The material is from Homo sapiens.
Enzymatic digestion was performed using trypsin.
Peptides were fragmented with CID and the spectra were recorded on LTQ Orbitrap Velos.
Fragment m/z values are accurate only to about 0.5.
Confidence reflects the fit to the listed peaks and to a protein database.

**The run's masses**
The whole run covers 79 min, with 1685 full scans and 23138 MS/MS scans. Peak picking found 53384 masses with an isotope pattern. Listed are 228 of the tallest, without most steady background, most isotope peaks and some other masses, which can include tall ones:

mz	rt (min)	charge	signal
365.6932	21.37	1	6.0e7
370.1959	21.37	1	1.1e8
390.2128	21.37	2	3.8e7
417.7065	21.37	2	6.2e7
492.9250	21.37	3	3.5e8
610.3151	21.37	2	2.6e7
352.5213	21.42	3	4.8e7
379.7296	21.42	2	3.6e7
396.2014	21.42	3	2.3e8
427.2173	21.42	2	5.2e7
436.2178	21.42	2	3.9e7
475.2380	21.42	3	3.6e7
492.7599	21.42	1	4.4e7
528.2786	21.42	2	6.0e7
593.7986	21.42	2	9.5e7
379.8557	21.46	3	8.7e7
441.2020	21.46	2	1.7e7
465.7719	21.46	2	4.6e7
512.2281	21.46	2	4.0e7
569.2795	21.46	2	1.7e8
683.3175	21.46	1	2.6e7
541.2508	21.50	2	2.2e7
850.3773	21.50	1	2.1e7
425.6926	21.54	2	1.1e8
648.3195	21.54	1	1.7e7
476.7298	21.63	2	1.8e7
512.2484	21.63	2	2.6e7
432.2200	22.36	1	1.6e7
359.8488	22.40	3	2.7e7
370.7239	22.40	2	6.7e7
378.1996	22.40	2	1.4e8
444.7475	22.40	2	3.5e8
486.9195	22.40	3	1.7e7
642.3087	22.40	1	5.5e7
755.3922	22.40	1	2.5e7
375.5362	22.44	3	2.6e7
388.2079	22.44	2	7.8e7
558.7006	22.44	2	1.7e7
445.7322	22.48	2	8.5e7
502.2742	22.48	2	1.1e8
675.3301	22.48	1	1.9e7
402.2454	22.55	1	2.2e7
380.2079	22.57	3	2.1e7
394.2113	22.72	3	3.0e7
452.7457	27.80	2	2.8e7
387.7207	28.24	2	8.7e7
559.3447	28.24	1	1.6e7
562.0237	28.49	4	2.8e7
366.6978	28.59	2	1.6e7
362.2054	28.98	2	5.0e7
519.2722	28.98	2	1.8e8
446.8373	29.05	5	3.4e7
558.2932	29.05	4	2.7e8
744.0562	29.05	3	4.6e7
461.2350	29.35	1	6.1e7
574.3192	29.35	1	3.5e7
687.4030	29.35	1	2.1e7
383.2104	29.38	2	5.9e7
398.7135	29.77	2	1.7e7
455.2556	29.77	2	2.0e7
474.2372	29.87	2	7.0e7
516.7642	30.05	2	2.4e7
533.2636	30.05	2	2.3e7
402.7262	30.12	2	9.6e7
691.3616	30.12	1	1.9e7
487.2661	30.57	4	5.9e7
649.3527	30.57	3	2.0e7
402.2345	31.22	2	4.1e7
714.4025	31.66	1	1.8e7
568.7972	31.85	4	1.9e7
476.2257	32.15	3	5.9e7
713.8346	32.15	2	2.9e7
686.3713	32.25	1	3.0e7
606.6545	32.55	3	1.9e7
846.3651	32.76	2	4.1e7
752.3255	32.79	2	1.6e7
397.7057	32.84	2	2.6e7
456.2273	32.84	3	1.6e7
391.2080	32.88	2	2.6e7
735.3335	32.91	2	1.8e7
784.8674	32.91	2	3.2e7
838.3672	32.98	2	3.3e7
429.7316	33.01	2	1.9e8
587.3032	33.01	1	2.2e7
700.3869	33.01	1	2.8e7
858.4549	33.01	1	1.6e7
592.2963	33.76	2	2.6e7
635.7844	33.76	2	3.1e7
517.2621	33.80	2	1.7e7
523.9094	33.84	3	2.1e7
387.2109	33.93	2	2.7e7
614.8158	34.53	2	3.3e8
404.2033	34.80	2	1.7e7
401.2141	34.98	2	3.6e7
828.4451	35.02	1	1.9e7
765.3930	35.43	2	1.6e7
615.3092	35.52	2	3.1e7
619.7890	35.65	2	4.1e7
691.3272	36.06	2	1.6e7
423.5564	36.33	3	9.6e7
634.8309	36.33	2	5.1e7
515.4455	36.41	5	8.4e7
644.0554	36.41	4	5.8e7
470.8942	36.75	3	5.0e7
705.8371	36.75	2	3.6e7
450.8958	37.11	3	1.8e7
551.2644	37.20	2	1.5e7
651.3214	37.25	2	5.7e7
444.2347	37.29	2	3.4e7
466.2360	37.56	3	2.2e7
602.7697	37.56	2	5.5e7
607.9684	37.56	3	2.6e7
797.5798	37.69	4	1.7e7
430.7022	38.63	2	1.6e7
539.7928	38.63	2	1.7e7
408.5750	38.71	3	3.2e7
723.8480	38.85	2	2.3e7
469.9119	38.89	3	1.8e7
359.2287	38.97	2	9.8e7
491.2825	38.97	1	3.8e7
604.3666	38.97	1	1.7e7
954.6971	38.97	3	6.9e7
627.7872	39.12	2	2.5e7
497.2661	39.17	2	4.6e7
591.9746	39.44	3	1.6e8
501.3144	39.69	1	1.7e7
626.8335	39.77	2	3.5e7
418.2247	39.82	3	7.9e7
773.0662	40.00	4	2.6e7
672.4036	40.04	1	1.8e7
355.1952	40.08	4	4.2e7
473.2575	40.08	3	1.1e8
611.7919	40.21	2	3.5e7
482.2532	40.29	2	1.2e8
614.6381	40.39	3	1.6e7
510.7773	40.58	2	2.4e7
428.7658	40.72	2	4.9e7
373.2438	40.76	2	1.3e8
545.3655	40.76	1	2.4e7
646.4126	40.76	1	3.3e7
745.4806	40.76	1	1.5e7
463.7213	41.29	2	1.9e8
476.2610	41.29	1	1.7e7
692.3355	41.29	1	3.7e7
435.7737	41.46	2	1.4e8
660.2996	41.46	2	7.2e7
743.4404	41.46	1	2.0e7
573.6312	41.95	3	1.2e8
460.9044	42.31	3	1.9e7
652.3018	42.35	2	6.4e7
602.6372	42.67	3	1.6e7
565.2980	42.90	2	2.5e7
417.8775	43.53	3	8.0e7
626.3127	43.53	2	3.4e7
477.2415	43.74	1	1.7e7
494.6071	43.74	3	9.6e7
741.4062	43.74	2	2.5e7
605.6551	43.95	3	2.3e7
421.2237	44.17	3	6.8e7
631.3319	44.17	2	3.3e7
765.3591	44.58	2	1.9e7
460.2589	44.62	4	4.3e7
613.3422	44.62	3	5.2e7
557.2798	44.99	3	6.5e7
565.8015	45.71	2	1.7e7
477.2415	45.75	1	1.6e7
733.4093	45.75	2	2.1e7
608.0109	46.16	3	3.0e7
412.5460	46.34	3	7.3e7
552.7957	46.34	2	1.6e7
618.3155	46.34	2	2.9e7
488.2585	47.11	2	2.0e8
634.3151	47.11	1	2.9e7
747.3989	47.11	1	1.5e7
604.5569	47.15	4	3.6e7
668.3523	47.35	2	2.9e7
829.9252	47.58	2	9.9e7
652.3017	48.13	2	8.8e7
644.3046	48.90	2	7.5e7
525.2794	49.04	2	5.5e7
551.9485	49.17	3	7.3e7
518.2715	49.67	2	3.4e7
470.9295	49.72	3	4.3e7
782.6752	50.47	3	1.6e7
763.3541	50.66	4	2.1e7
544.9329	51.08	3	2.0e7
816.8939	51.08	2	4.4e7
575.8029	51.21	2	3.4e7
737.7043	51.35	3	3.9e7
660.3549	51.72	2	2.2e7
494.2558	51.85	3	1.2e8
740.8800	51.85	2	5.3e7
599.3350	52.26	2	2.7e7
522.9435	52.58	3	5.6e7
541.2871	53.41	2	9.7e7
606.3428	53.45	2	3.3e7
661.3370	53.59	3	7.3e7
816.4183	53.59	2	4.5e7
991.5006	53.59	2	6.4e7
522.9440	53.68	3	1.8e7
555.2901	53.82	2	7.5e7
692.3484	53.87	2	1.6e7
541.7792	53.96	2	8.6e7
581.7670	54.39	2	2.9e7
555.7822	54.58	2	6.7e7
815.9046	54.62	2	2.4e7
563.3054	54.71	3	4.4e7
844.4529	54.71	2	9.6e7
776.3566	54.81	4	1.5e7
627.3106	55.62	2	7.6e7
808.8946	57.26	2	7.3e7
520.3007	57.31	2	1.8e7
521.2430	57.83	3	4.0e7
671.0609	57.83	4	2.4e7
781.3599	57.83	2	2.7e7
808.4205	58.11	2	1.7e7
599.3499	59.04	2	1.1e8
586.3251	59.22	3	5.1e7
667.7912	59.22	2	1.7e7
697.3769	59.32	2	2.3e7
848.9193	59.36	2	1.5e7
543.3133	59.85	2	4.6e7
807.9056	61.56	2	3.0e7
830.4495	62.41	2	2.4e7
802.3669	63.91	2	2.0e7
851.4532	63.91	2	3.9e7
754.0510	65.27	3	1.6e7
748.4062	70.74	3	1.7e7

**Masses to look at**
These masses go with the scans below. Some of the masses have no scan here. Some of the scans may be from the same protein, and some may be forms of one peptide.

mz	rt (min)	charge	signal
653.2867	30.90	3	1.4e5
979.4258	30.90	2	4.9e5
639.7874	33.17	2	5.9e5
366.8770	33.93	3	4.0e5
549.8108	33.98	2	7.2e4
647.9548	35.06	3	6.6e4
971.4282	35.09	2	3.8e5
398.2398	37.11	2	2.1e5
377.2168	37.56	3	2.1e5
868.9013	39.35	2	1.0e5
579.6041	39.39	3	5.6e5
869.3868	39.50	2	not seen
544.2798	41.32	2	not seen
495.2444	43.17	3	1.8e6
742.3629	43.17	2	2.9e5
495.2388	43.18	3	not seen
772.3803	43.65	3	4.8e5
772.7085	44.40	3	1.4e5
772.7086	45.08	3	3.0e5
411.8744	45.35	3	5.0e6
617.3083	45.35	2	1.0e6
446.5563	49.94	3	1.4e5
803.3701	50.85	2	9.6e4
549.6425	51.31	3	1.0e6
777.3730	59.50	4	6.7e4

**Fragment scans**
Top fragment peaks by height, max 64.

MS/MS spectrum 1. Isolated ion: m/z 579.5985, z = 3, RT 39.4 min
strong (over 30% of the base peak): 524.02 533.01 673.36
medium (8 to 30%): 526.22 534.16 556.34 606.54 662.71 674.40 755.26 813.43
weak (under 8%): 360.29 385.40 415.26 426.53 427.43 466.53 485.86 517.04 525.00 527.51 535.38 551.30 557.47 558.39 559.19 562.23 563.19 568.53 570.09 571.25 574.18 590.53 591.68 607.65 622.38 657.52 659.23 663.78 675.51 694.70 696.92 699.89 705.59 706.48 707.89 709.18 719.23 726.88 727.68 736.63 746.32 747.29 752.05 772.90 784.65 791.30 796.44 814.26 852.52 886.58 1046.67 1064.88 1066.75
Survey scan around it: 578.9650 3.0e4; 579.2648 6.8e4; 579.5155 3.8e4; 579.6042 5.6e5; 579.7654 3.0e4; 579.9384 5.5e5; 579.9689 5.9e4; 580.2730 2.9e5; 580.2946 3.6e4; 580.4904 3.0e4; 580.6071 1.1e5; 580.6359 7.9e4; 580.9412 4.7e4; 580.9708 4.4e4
Interpreted peaks: 590.53: y6 | 705.59: y7 | 852.52: y8 | 533.01: y10(2+) | 606.54: y11(2+) | 736.63: y13(2+) | 526.22: b4 | 673.36: b5 | 696.92: b12(2+) | 524.02: y10-H2O(2+) | 674.40: b5 isotope | 706.48: y7 isotope
Top hit: HQPYFPDM[Oxidation]DSSAVVK
Estimated confidence: 0.99
Other candidates: -

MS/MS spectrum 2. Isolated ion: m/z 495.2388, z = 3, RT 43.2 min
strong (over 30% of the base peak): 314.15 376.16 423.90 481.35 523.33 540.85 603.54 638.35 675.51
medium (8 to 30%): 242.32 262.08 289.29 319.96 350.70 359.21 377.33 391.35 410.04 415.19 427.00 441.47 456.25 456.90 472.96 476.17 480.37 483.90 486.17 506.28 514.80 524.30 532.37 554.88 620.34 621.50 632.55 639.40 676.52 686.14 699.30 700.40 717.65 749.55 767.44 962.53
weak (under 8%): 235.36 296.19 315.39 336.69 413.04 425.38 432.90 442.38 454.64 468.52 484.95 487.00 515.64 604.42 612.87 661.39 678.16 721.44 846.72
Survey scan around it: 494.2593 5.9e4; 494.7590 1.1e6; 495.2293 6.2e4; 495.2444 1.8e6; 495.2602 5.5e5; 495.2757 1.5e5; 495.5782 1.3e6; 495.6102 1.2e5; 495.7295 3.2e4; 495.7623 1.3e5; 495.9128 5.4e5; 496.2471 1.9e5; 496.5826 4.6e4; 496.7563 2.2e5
Interpreted peaks: 289.29: y2 | 376.16: y3 | 523.33: y4 | 638.35: y5 | 319.96: y5(2+) | 767.44: y6 | 441.47: y7(2+) | 514.80: y8(2+) | 686.14: y11(2+) | 242.32: b2 | 456.25: b4 | 603.54: b5 | 423.90: b7(2+) | 481.35: b8(2+) | 554.88: b9(2+) | 620.34: y5-H2O | 612.87: y10-H2O(2+) | 359.21: y3-NH3 or b6(2+) | 377.33: y3 isotope | 524.30: y4 isotope | 604.42: b5 isotope | 639.40: y5 isotope
Top hit: LKDVFNEDFSNR
Estimated confidence: 0.99
Other candidates: -

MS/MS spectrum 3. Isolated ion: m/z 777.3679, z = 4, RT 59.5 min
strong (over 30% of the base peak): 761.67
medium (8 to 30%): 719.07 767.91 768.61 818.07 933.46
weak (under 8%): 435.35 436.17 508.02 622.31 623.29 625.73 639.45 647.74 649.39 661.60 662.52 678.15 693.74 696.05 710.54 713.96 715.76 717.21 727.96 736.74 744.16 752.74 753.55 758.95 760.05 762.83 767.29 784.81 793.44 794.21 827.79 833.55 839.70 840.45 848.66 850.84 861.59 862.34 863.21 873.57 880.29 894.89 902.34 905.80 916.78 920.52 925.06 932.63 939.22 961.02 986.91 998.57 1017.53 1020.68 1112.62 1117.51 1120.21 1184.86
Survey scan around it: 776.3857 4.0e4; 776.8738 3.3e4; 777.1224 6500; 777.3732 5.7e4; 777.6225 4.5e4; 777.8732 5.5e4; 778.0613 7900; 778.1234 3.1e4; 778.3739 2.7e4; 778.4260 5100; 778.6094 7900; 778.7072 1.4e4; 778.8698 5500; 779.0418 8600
Interpreted peaks: 435.35: y3 | 661.60: y5 | 873.57: y7 | 761.67: y12(2+) | 818.07: y13(2+) | 933.46: y16(2+) | 1112.62: b10
Top hit: VKLEEDPDGEEGSSIPWN[Deamidated]HLPDPEIFR
Estimated confidence: 0.90
Other candidates: -

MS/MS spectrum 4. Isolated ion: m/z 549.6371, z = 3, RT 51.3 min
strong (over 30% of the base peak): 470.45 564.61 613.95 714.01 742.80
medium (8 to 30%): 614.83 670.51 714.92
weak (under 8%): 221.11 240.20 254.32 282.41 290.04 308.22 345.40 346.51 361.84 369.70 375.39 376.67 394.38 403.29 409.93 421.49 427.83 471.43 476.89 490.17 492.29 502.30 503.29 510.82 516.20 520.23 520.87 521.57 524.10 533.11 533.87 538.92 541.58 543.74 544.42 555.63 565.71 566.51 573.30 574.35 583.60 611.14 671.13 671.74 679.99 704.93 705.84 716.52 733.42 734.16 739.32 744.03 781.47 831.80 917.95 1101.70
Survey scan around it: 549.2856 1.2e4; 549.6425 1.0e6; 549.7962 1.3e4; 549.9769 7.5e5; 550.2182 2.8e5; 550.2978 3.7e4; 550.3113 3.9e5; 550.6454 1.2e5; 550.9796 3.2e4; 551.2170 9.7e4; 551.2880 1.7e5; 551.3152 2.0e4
Interpreted peaks: 345.40: y3 | 564.61: y10(2+) | 613.95: y11(2+) | 670.51: y12(2+) | 714.01: y13(2+) | 742.80: y14(2+) | 221.11: b2 | 308.22: b3 | 520.23: b5 | 470.45: y13-H2O(3+) | 290.04: b3-H2O | 403.29: b4-H2O | 502.30: b5-H2O | 503.29: b5-H2O isotope
Top hit: YGSLVPLSEKEVLGR
Estimated confidence: 0.99
Other candidates: -

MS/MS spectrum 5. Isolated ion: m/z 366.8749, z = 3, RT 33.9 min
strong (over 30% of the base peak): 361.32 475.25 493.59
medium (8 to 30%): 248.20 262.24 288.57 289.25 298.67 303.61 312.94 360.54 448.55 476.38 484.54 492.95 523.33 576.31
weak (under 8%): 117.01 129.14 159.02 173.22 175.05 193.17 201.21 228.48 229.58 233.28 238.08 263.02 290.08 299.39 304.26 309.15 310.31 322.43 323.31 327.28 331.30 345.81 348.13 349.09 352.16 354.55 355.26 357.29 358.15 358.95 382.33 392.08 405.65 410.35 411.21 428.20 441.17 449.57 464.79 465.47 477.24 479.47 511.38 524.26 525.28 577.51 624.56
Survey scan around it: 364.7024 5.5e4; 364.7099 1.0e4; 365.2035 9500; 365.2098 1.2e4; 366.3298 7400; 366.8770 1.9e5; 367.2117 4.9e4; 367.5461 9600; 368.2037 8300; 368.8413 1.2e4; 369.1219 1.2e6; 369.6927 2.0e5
Interpreted peaks: 175.05: y1 | 289.25: y2 | 475.25: y3 | 576.31: y4 | 288.57: y4(2+) | 464.79: y7(2+) | 493.59: y8(2+) | 523.33: b5 | 262.24: b5(2+) | 312.94: b6(2+) | 303.61: b6-H2O(2+) | 476.38: y3 isotope | 524.26: b5 isotope
Top hit: LGRPVTWNR
Estimated confidence: 0.99
Other candidates: -

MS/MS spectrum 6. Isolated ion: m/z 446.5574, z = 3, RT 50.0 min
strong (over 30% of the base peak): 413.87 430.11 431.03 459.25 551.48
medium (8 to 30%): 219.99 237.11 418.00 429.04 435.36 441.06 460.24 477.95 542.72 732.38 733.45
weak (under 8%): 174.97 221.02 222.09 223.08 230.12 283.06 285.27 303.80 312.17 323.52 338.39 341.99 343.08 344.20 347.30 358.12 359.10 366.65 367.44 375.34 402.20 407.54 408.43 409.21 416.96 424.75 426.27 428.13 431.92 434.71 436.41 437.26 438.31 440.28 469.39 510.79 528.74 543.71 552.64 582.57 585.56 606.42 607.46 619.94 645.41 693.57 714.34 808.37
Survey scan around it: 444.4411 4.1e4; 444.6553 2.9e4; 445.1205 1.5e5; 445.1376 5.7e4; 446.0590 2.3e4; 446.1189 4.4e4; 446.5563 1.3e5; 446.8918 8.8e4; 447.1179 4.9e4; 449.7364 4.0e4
Interpreted peaks: 312.17: y2 | 459.25: y3 | 606.42: y4 | 347.30: y5(2+) | 477.95: y7(2+) | 551.48: y8(2+) | 619.94: y9(2+) | 413.87: y9(3+) | 237.11: b2 | 645.41: b5 | 732.38: b6 | 366.65: b6(2+) | 460.24: y3 isotope | 607.46: y4 isotope
Top hit: VHFFNSFFHR
Estimated confidence: 0.99
Other candidates: -

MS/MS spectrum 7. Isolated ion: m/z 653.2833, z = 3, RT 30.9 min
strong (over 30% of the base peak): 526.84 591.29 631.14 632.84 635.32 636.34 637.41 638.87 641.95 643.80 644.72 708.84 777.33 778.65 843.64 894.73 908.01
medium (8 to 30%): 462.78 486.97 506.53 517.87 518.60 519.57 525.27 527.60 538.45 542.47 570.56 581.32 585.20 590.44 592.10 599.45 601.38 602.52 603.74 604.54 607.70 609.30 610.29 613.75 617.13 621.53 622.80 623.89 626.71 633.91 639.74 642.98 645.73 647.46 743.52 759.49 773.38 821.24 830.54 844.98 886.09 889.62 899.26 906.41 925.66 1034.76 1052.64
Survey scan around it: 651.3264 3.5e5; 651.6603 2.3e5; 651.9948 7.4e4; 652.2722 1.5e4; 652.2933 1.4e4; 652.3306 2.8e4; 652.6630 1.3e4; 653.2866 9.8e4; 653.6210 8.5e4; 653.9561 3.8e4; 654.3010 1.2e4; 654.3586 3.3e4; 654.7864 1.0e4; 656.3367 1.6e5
Interpreted peaks: 777.33: y7 | 462.78: y8(2+) | 526.84: y9(2+) | 708.84: y12(2+) | 773.38: y13(2+) | 830.54: y14(2+) | 894.73: y15(2+) | 591.29: b10(2+) | 525.27: b5-NH3 | 517.87: b9(2+) or y9-H2O(2+) | 906.41: b8 or b16(2+)
Top hit: AVQNENSYQM[Oxidation]EEDGSLK
Estimated confidence: 0.99
Other candidates: -

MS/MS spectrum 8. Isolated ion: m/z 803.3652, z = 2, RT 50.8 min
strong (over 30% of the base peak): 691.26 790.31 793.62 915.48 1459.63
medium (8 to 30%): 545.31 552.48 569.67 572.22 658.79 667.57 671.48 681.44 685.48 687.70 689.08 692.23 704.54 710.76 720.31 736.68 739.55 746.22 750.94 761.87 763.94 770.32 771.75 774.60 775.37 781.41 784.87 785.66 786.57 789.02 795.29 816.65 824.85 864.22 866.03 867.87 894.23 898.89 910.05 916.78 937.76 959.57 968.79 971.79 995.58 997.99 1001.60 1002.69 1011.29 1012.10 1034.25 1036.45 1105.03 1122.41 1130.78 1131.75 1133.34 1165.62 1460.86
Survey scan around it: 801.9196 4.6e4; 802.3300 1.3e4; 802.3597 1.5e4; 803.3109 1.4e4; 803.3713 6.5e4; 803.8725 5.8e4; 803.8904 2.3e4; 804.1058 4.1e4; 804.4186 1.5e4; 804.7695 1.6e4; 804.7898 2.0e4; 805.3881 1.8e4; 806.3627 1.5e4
Interpreted peaks: 691.26: y6 | 790.31: y7 | 1036.45: y9 | 1165.62: y10 | 685.48: b6 | 915.48: b8 | 1002.69: b9 | 1459.63: b13 | 692.23: y6 isotope
Top hit: EVLVEDMVSQEEAQ
Estimated confidence: 0.99
Other candidates: -

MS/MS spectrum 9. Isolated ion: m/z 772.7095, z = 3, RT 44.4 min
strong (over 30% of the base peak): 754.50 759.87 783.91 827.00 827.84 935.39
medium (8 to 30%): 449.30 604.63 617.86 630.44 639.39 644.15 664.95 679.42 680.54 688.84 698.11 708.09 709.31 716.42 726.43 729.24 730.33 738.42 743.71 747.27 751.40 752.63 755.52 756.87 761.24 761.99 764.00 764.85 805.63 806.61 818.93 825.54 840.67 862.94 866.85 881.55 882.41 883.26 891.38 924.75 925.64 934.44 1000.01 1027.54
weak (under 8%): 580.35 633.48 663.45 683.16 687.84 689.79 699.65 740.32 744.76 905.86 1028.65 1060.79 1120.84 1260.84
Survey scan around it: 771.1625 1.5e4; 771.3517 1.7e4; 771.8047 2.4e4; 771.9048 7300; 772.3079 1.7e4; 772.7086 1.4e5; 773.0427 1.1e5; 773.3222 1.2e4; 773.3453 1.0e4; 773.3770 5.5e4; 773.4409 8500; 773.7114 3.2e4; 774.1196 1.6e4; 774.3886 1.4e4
Interpreted peaks: 726.43: y6 | 825.54: y7 | 924.75: y8 | 783.91: y15(2+) | 827.00: y16(2+) | 891.38: y17(2+) | 934.44: y18(2+) | 1027.54: y20(2+) | 449.30: b4 | 751.40: b7 | 1120.84: y10-H2O | 687.84: b14-H2O(2+)
Top hit: FN[Deamidated]GESQSPGESGTIVVTLNNHK
Estimated confidence: 0.70
Other candidates: FNGESQSPGESGTIVVTLNNHK with an M+1 precursor [0.15]

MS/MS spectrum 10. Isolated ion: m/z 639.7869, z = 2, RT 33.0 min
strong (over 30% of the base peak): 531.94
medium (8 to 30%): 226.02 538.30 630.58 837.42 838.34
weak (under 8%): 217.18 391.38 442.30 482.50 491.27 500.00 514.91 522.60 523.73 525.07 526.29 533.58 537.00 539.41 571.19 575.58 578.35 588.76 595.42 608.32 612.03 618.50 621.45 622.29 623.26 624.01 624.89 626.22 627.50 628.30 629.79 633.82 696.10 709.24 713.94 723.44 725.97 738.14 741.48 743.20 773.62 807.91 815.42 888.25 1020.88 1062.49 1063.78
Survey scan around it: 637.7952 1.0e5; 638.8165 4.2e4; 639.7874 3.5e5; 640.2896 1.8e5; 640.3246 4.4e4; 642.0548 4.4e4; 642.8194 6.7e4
Interpreted peaks: 391.38: y3 | 538.30: y4 | 837.42: y7 | 1062.49: y9 | 531.94: y9(2+) | 442.30: b4 | 741.48: b7 | 608.32: b6-H2O | 630.58: precursor-H2O(2+) | 838.34: y7 isotope
Top hit: TDPQPSDFPM[Oxidation]K
Estimated confidence: 0.98
Other candidates: -

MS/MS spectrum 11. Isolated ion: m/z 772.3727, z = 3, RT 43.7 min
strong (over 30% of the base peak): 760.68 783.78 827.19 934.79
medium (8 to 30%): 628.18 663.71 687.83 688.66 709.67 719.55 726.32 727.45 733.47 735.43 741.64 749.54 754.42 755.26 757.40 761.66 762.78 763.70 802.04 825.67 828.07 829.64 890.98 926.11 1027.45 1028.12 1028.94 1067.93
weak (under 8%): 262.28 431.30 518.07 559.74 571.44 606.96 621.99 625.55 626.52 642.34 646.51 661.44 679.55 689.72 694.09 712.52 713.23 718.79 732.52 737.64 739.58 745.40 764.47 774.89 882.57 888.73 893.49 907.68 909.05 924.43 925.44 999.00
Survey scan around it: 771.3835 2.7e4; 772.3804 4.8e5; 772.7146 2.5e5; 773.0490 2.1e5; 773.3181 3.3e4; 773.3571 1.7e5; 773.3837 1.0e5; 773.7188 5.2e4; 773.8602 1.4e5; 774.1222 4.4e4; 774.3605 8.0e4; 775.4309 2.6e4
Interpreted peaks: 625.55: y5 | 825.67: y7 | 783.78: y15(2+) | 827.19: y16(2+) | 890.98: y17(2+) | 934.79: y18(2+) | 262.28: b2 | 907.68: y8-NH3 | 431.30: b4-NH3 | 732.52: b7-H2O | 733.47: b7-NH3 | 829.64: b8-H2O | 726.32: y6 or y14-H2O(2+)
Top hit: FNGESQSPGESGTIVVTLNNHK
Estimated confidence: 0.99
Other candidates: -

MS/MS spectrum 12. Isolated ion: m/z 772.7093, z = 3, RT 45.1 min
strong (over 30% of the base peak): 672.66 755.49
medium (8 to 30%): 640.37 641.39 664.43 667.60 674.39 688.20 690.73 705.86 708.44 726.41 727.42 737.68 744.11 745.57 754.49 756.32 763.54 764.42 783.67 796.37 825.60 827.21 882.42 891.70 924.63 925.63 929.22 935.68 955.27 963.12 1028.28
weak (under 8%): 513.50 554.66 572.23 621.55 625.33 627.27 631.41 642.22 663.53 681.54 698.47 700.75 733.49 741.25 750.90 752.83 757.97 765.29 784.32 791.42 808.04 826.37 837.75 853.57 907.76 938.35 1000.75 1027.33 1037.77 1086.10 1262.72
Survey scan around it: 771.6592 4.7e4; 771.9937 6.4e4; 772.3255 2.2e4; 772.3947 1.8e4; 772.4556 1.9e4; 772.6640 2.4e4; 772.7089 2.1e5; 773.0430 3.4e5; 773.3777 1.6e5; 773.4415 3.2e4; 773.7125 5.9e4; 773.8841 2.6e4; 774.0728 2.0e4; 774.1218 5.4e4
Relative to scan 11, this peptide measures about 1.01 Da heavier. The peaks in common include scan 11's y5, y7, y15(2+) and y16(2+).
Interpreted peaks: 625.33: y5 | 726.41: y6 | 825.60: y7 | 924.63: y8 | 1037.77: y9 | 783.67: y15(2+) | 827.21: y16(2+) | 664.43: b6 | 640.37: b13(2+) | 708.44: y6-H2O | 737.68: b15-H2O(2+) | 727.42: y6 isotope
Top hit: FN[Deamidated]GESQSPGESGTIVVTLNNHK
Estimated confidence: 0.50
Other candidates: FNGESQSPGESGTIVVTLNNHK with an M+1 precursor [0.25]; FNGESQ[Deamidated]SPGESGTIVVTLNNHK [0.10]

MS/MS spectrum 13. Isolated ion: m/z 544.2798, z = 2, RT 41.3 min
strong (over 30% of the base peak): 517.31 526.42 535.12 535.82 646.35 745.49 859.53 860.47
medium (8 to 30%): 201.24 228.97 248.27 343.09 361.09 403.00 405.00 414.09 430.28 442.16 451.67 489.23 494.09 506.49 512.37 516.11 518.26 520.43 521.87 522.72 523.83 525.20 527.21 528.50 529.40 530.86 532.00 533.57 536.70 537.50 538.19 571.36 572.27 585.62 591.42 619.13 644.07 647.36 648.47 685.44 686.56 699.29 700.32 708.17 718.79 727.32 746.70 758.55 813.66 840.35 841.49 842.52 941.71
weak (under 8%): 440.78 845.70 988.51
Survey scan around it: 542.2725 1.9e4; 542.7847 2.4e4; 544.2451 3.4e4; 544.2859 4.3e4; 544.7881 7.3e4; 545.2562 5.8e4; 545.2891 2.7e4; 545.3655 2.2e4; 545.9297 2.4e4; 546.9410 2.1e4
Interpreted peaks: 517.31: y4 | 646.35: y5 | 745.49: y6 | 859.53: y7 | 430.28: y7(2+) | 228.97: b2 | 343.09: b3 | 442.16: b4 | 571.36: b5 | 841.49: y7-H2O | 201.24: a2 | 535.12: precursor-H2O(2+) | 518.26: y4 isotope | 572.27: b5 isotope | 647.36: y5 isotope | 842.52: y7-H2O isotope | 860.47: y7 isotope
Top hit: DLNVEELQK
Estimated confidence: 0.99
Other candidates: -

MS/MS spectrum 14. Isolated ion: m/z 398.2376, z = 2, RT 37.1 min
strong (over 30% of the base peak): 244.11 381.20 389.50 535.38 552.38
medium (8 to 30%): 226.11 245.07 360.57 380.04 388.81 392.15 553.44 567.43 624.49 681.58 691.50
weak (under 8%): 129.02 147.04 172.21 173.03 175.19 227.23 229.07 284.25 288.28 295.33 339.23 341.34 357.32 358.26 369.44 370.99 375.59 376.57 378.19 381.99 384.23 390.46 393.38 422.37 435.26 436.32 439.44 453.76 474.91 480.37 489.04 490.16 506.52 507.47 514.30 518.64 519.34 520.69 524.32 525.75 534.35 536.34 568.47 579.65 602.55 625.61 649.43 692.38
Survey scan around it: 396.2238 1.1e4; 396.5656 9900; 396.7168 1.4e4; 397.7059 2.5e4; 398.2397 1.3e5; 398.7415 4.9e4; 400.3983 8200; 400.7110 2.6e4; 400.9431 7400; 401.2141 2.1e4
Interpreted peaks: 147.04: y1 | 244.11: y2 | 357.32: y3 | 567.43: y5 | 624.49: y6 | 681.58: y7 | 172.21: b2 | 229.07: b3 | 552.38: b6 | 649.43: b7 | 226.11: y2-H2O | 534.35: b6-H2O | 535.38: b6-NH3 | 389.50: precursor-H2O(2+) | 536.34: b6-NH3 isotope | 553.44: b6 isotope | 568.47: y5 isotope | 625.61: y6 isotope
Top hit: NGGPLIPK
Estimated confidence: 0.98
Other candidates: -

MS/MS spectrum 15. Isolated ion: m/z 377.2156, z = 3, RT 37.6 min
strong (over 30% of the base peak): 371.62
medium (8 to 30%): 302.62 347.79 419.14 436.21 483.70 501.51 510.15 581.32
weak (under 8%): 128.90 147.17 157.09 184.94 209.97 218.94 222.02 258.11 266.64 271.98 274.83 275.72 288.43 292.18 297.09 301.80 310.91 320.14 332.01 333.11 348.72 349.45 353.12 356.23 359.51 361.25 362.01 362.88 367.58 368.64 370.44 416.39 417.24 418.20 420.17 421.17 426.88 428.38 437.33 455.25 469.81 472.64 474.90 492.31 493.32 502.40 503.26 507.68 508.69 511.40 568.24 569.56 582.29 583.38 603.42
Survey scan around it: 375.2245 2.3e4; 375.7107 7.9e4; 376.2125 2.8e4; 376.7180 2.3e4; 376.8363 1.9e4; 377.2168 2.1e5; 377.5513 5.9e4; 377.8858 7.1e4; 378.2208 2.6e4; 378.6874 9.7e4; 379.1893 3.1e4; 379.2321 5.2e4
Interpreted peaks: 147.17: y1 | 510.15: y4 | 581.32: y5 | 347.79: y6(2+) | 501.51: y9(2+) | 436.21: b4 | 483.70: b9-NH3(2+) or b9-H2O(2+) | 437.33: b4 isotope | 582.29: y5 isotope
Top hit: KGIHLAFSEK
Estimated confidence: 0.99
Other candidates: -

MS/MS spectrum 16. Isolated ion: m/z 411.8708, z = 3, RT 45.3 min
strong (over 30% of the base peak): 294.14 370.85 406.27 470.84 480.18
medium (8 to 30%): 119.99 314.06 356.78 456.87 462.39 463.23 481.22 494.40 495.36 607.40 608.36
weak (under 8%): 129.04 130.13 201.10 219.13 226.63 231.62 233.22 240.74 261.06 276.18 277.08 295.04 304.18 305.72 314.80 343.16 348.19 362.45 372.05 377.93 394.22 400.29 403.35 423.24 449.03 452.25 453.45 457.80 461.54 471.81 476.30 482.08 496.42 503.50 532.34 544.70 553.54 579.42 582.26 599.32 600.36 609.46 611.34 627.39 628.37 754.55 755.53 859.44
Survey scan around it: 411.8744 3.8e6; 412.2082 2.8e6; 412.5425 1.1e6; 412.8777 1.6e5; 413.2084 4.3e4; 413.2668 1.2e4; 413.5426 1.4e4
Interpreted peaks: 294.14: y2 | 480.18: y4 | 406.27: b7(2+) | 470.84: b8(2+) | 314.06: b8(3+) | 481.22: y4 isotope
Top hit: EGKRPWGEM[Oxidation]K
Estimated confidence: 0.98
Other candidates: -

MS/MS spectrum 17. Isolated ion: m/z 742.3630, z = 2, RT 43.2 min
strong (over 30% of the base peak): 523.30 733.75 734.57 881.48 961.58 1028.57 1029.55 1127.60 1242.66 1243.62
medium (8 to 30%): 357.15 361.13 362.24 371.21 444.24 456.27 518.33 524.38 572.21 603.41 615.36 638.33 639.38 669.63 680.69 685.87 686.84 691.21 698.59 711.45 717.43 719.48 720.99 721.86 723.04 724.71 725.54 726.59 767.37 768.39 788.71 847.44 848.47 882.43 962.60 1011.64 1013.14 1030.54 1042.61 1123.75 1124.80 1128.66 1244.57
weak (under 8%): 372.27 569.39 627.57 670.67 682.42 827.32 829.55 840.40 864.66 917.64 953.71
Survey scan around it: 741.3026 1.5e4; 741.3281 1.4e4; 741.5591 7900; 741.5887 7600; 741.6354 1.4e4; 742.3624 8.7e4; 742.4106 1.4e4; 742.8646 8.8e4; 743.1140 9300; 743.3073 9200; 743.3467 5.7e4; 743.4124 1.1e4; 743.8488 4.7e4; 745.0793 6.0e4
The same neutral mass as scan 2, in a different charge state and at about the same time. Shared peaks include scan 2's b4, b5, y4, y5, y6 and y11(2+).
Interpreted peaks: 523.30: y4 | 638.33: y5 | 767.37: y6 | 881.48: y7 | 1028.57: y8 | 1127.60: y9 | 1242.66: y10 | 685.87: y11(2+) | 357.15: b3 | 456.27: b4 | 603.41: b5 | 717.43: b6 | 961.58: b8 | 829.55: b7-NH3 | 733.75: precursor-H2O(2+) | 524.38: y4 isotope | 639.38: y5 isotope | 768.39: y6 isotope | 882.43: y7 isotope | 962.60: b8 isotope | 1029.55: y8 isotope | 1128.66: y9 isotope | 1243.62: y10 isotope
Top hit: LKDVFNEDFSNR
Estimated confidence: 0.99
Other candidates: -

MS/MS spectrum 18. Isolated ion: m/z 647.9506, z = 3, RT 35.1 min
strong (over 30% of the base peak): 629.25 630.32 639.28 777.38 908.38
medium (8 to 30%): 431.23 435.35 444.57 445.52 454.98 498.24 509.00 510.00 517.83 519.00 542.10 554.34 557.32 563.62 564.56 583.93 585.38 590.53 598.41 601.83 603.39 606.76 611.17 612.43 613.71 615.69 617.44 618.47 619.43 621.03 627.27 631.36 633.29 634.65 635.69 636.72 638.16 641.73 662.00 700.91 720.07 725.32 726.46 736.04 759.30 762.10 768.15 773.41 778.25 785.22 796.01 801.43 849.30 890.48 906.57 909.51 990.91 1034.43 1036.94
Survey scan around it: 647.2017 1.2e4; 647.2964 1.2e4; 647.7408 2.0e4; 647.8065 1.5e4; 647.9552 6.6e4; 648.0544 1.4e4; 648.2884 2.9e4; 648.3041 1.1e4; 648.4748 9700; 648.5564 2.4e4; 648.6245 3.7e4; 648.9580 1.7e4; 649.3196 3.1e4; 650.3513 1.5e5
Compared with scan 7, the neutral mass is about 16.00 Da lighter. The peaks in common include that scan's y7. Shifted by that mass, divided by the ion's charge: scan 7's y8(2+) to 454.98, y12(2+) to 700.91.
Interpreted peaks: 777.38: y7 | 908.38: y8 | 454.98: y8(2+) | 700.91: y12(2+) | 542.10: b5 | 1034.43: b9 | 517.83: b9(2+) | 630.32: y6-H2O | 725.32: b7-H2O | 631.36: y6-H2O isotope | 778.25: y7 isotope | 909.51: y8 isotope
Top hit: AVQNENSYQMEEDGSLK
Estimated confidence: 0.90
Other candidates: -

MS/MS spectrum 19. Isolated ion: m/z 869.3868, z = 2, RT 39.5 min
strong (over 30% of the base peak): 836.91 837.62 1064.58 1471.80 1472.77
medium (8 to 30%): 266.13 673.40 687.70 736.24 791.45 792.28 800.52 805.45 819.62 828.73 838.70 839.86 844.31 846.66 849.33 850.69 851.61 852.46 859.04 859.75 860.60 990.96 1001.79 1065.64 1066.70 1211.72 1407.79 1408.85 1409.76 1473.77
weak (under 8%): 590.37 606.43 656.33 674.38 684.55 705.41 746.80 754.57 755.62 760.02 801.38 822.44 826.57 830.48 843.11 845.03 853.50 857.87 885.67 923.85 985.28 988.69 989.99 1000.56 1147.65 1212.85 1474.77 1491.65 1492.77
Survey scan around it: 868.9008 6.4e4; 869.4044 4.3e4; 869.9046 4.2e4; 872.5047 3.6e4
Interpreted peaks: 590.37: y6 | 705.41: y7 | 852.46: y8 | 1064.58: y10 | 1211.72: y11 | 606.43: y11(2+) | 1471.80: y13 | 800.52: y14(2+) | 266.13: b2 | 673.40: b5 | 1147.65: b9 | 1491.65: b13 | 791.45: y14-H2O(2+) | 656.33: b5-NH3 | 859.75: precursor-H2O(2+) | 674.38: b5 isotope | 853.50: y8 isotope | 1065.64: y10 isotope | 1212.85: y11 isotope | 1472.77: y13 isotope | 1492.77: b13 isotope
Top hit: HQPYFPDM[Oxidation]DSSAVVK with an M+1 precursor
Estimated confidence: 0.90
Other candidates: -

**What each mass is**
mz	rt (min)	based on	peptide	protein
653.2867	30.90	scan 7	AVQNENSYQM[Oxidation]EEDGSLK	SENP5
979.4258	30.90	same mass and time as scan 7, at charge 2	AVQNENSYQM[Oxidation]EEDGSLK	SENP5
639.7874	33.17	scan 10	TDPQPSDFPM[Oxidation]K	SENP5
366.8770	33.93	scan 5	LGRPVTWNR	SENP5
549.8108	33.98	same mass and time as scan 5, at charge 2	LGRPVTWNR	SENP5
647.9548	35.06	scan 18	AVQNENSYQMEEDGSLK	SENP5
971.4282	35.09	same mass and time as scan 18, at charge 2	AVQNENSYQMEEDGSLK	SENP5
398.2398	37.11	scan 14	NGGPLIPK	SENP5
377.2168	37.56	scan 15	KGIHLAFSEK	SENP5
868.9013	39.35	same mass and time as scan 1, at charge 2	HQPYFPDM[Oxidation]DSSAVVK	SENP5
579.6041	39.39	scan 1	HQPYFPDM[Oxidation]DSSAVVK	SENP5
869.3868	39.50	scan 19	HQPYFPDM[Oxidation]DSSAVVK with an M+1 precursor	SENP5
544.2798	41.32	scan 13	DLNVEELQK	GTF3C5
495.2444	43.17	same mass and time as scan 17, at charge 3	LKDVFNEDFSNR	SENP5
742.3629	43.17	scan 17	LKDVFNEDFSNR	SENP5
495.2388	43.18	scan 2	LKDVFNEDFSNR	SENP5
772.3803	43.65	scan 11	FNGESQSPGESGTIVVTLNNHK	SENP5
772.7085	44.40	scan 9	FN[Deamidated]GESQSPGESGTIVVTLNNHK (uncertain)	SENP5
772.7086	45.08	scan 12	FN[Deamidated]GESQSPGESGTIVVTLNNHK (modification uncertain)	SENP5
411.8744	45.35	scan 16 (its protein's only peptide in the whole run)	EGKRPWGEM[Oxidation]K	GARIN5B (rests on one peptide)
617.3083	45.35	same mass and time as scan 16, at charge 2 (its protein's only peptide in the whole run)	EGKRPWGEM[Oxidation]K	GARIN5B (rests on one peptide)
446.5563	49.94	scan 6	VHFFNSFFHR	SENP5
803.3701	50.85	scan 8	EVLVEDMVSQEEAQ	ZNF24
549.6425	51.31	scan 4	YGSLVPLSEKEVLGR	SENP5
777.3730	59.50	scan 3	VKLEEDPDGEEGSSIPWN[Deamidated]HLPDPEIFR	ZNF24

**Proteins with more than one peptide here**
- Scans 1, 2, 4, 5, 6, 7, 9, 10, 11, 12, 14, 15, 17, 18 and 19: 10 peptides of Sentrin-specific protease 5 (SENP5, Q96HI0). These scans cover residues 11-20, 44-52, 159-191, 208-215, 303-317, 433-449, 514-540 and 603-612 of its 755 residues.
- Scans 3 and 8: 2 peptides of Zinc finger protein 24 (ZNF24, P17028). These scans cover residues 26-52 and 149-162 of its 368 residues.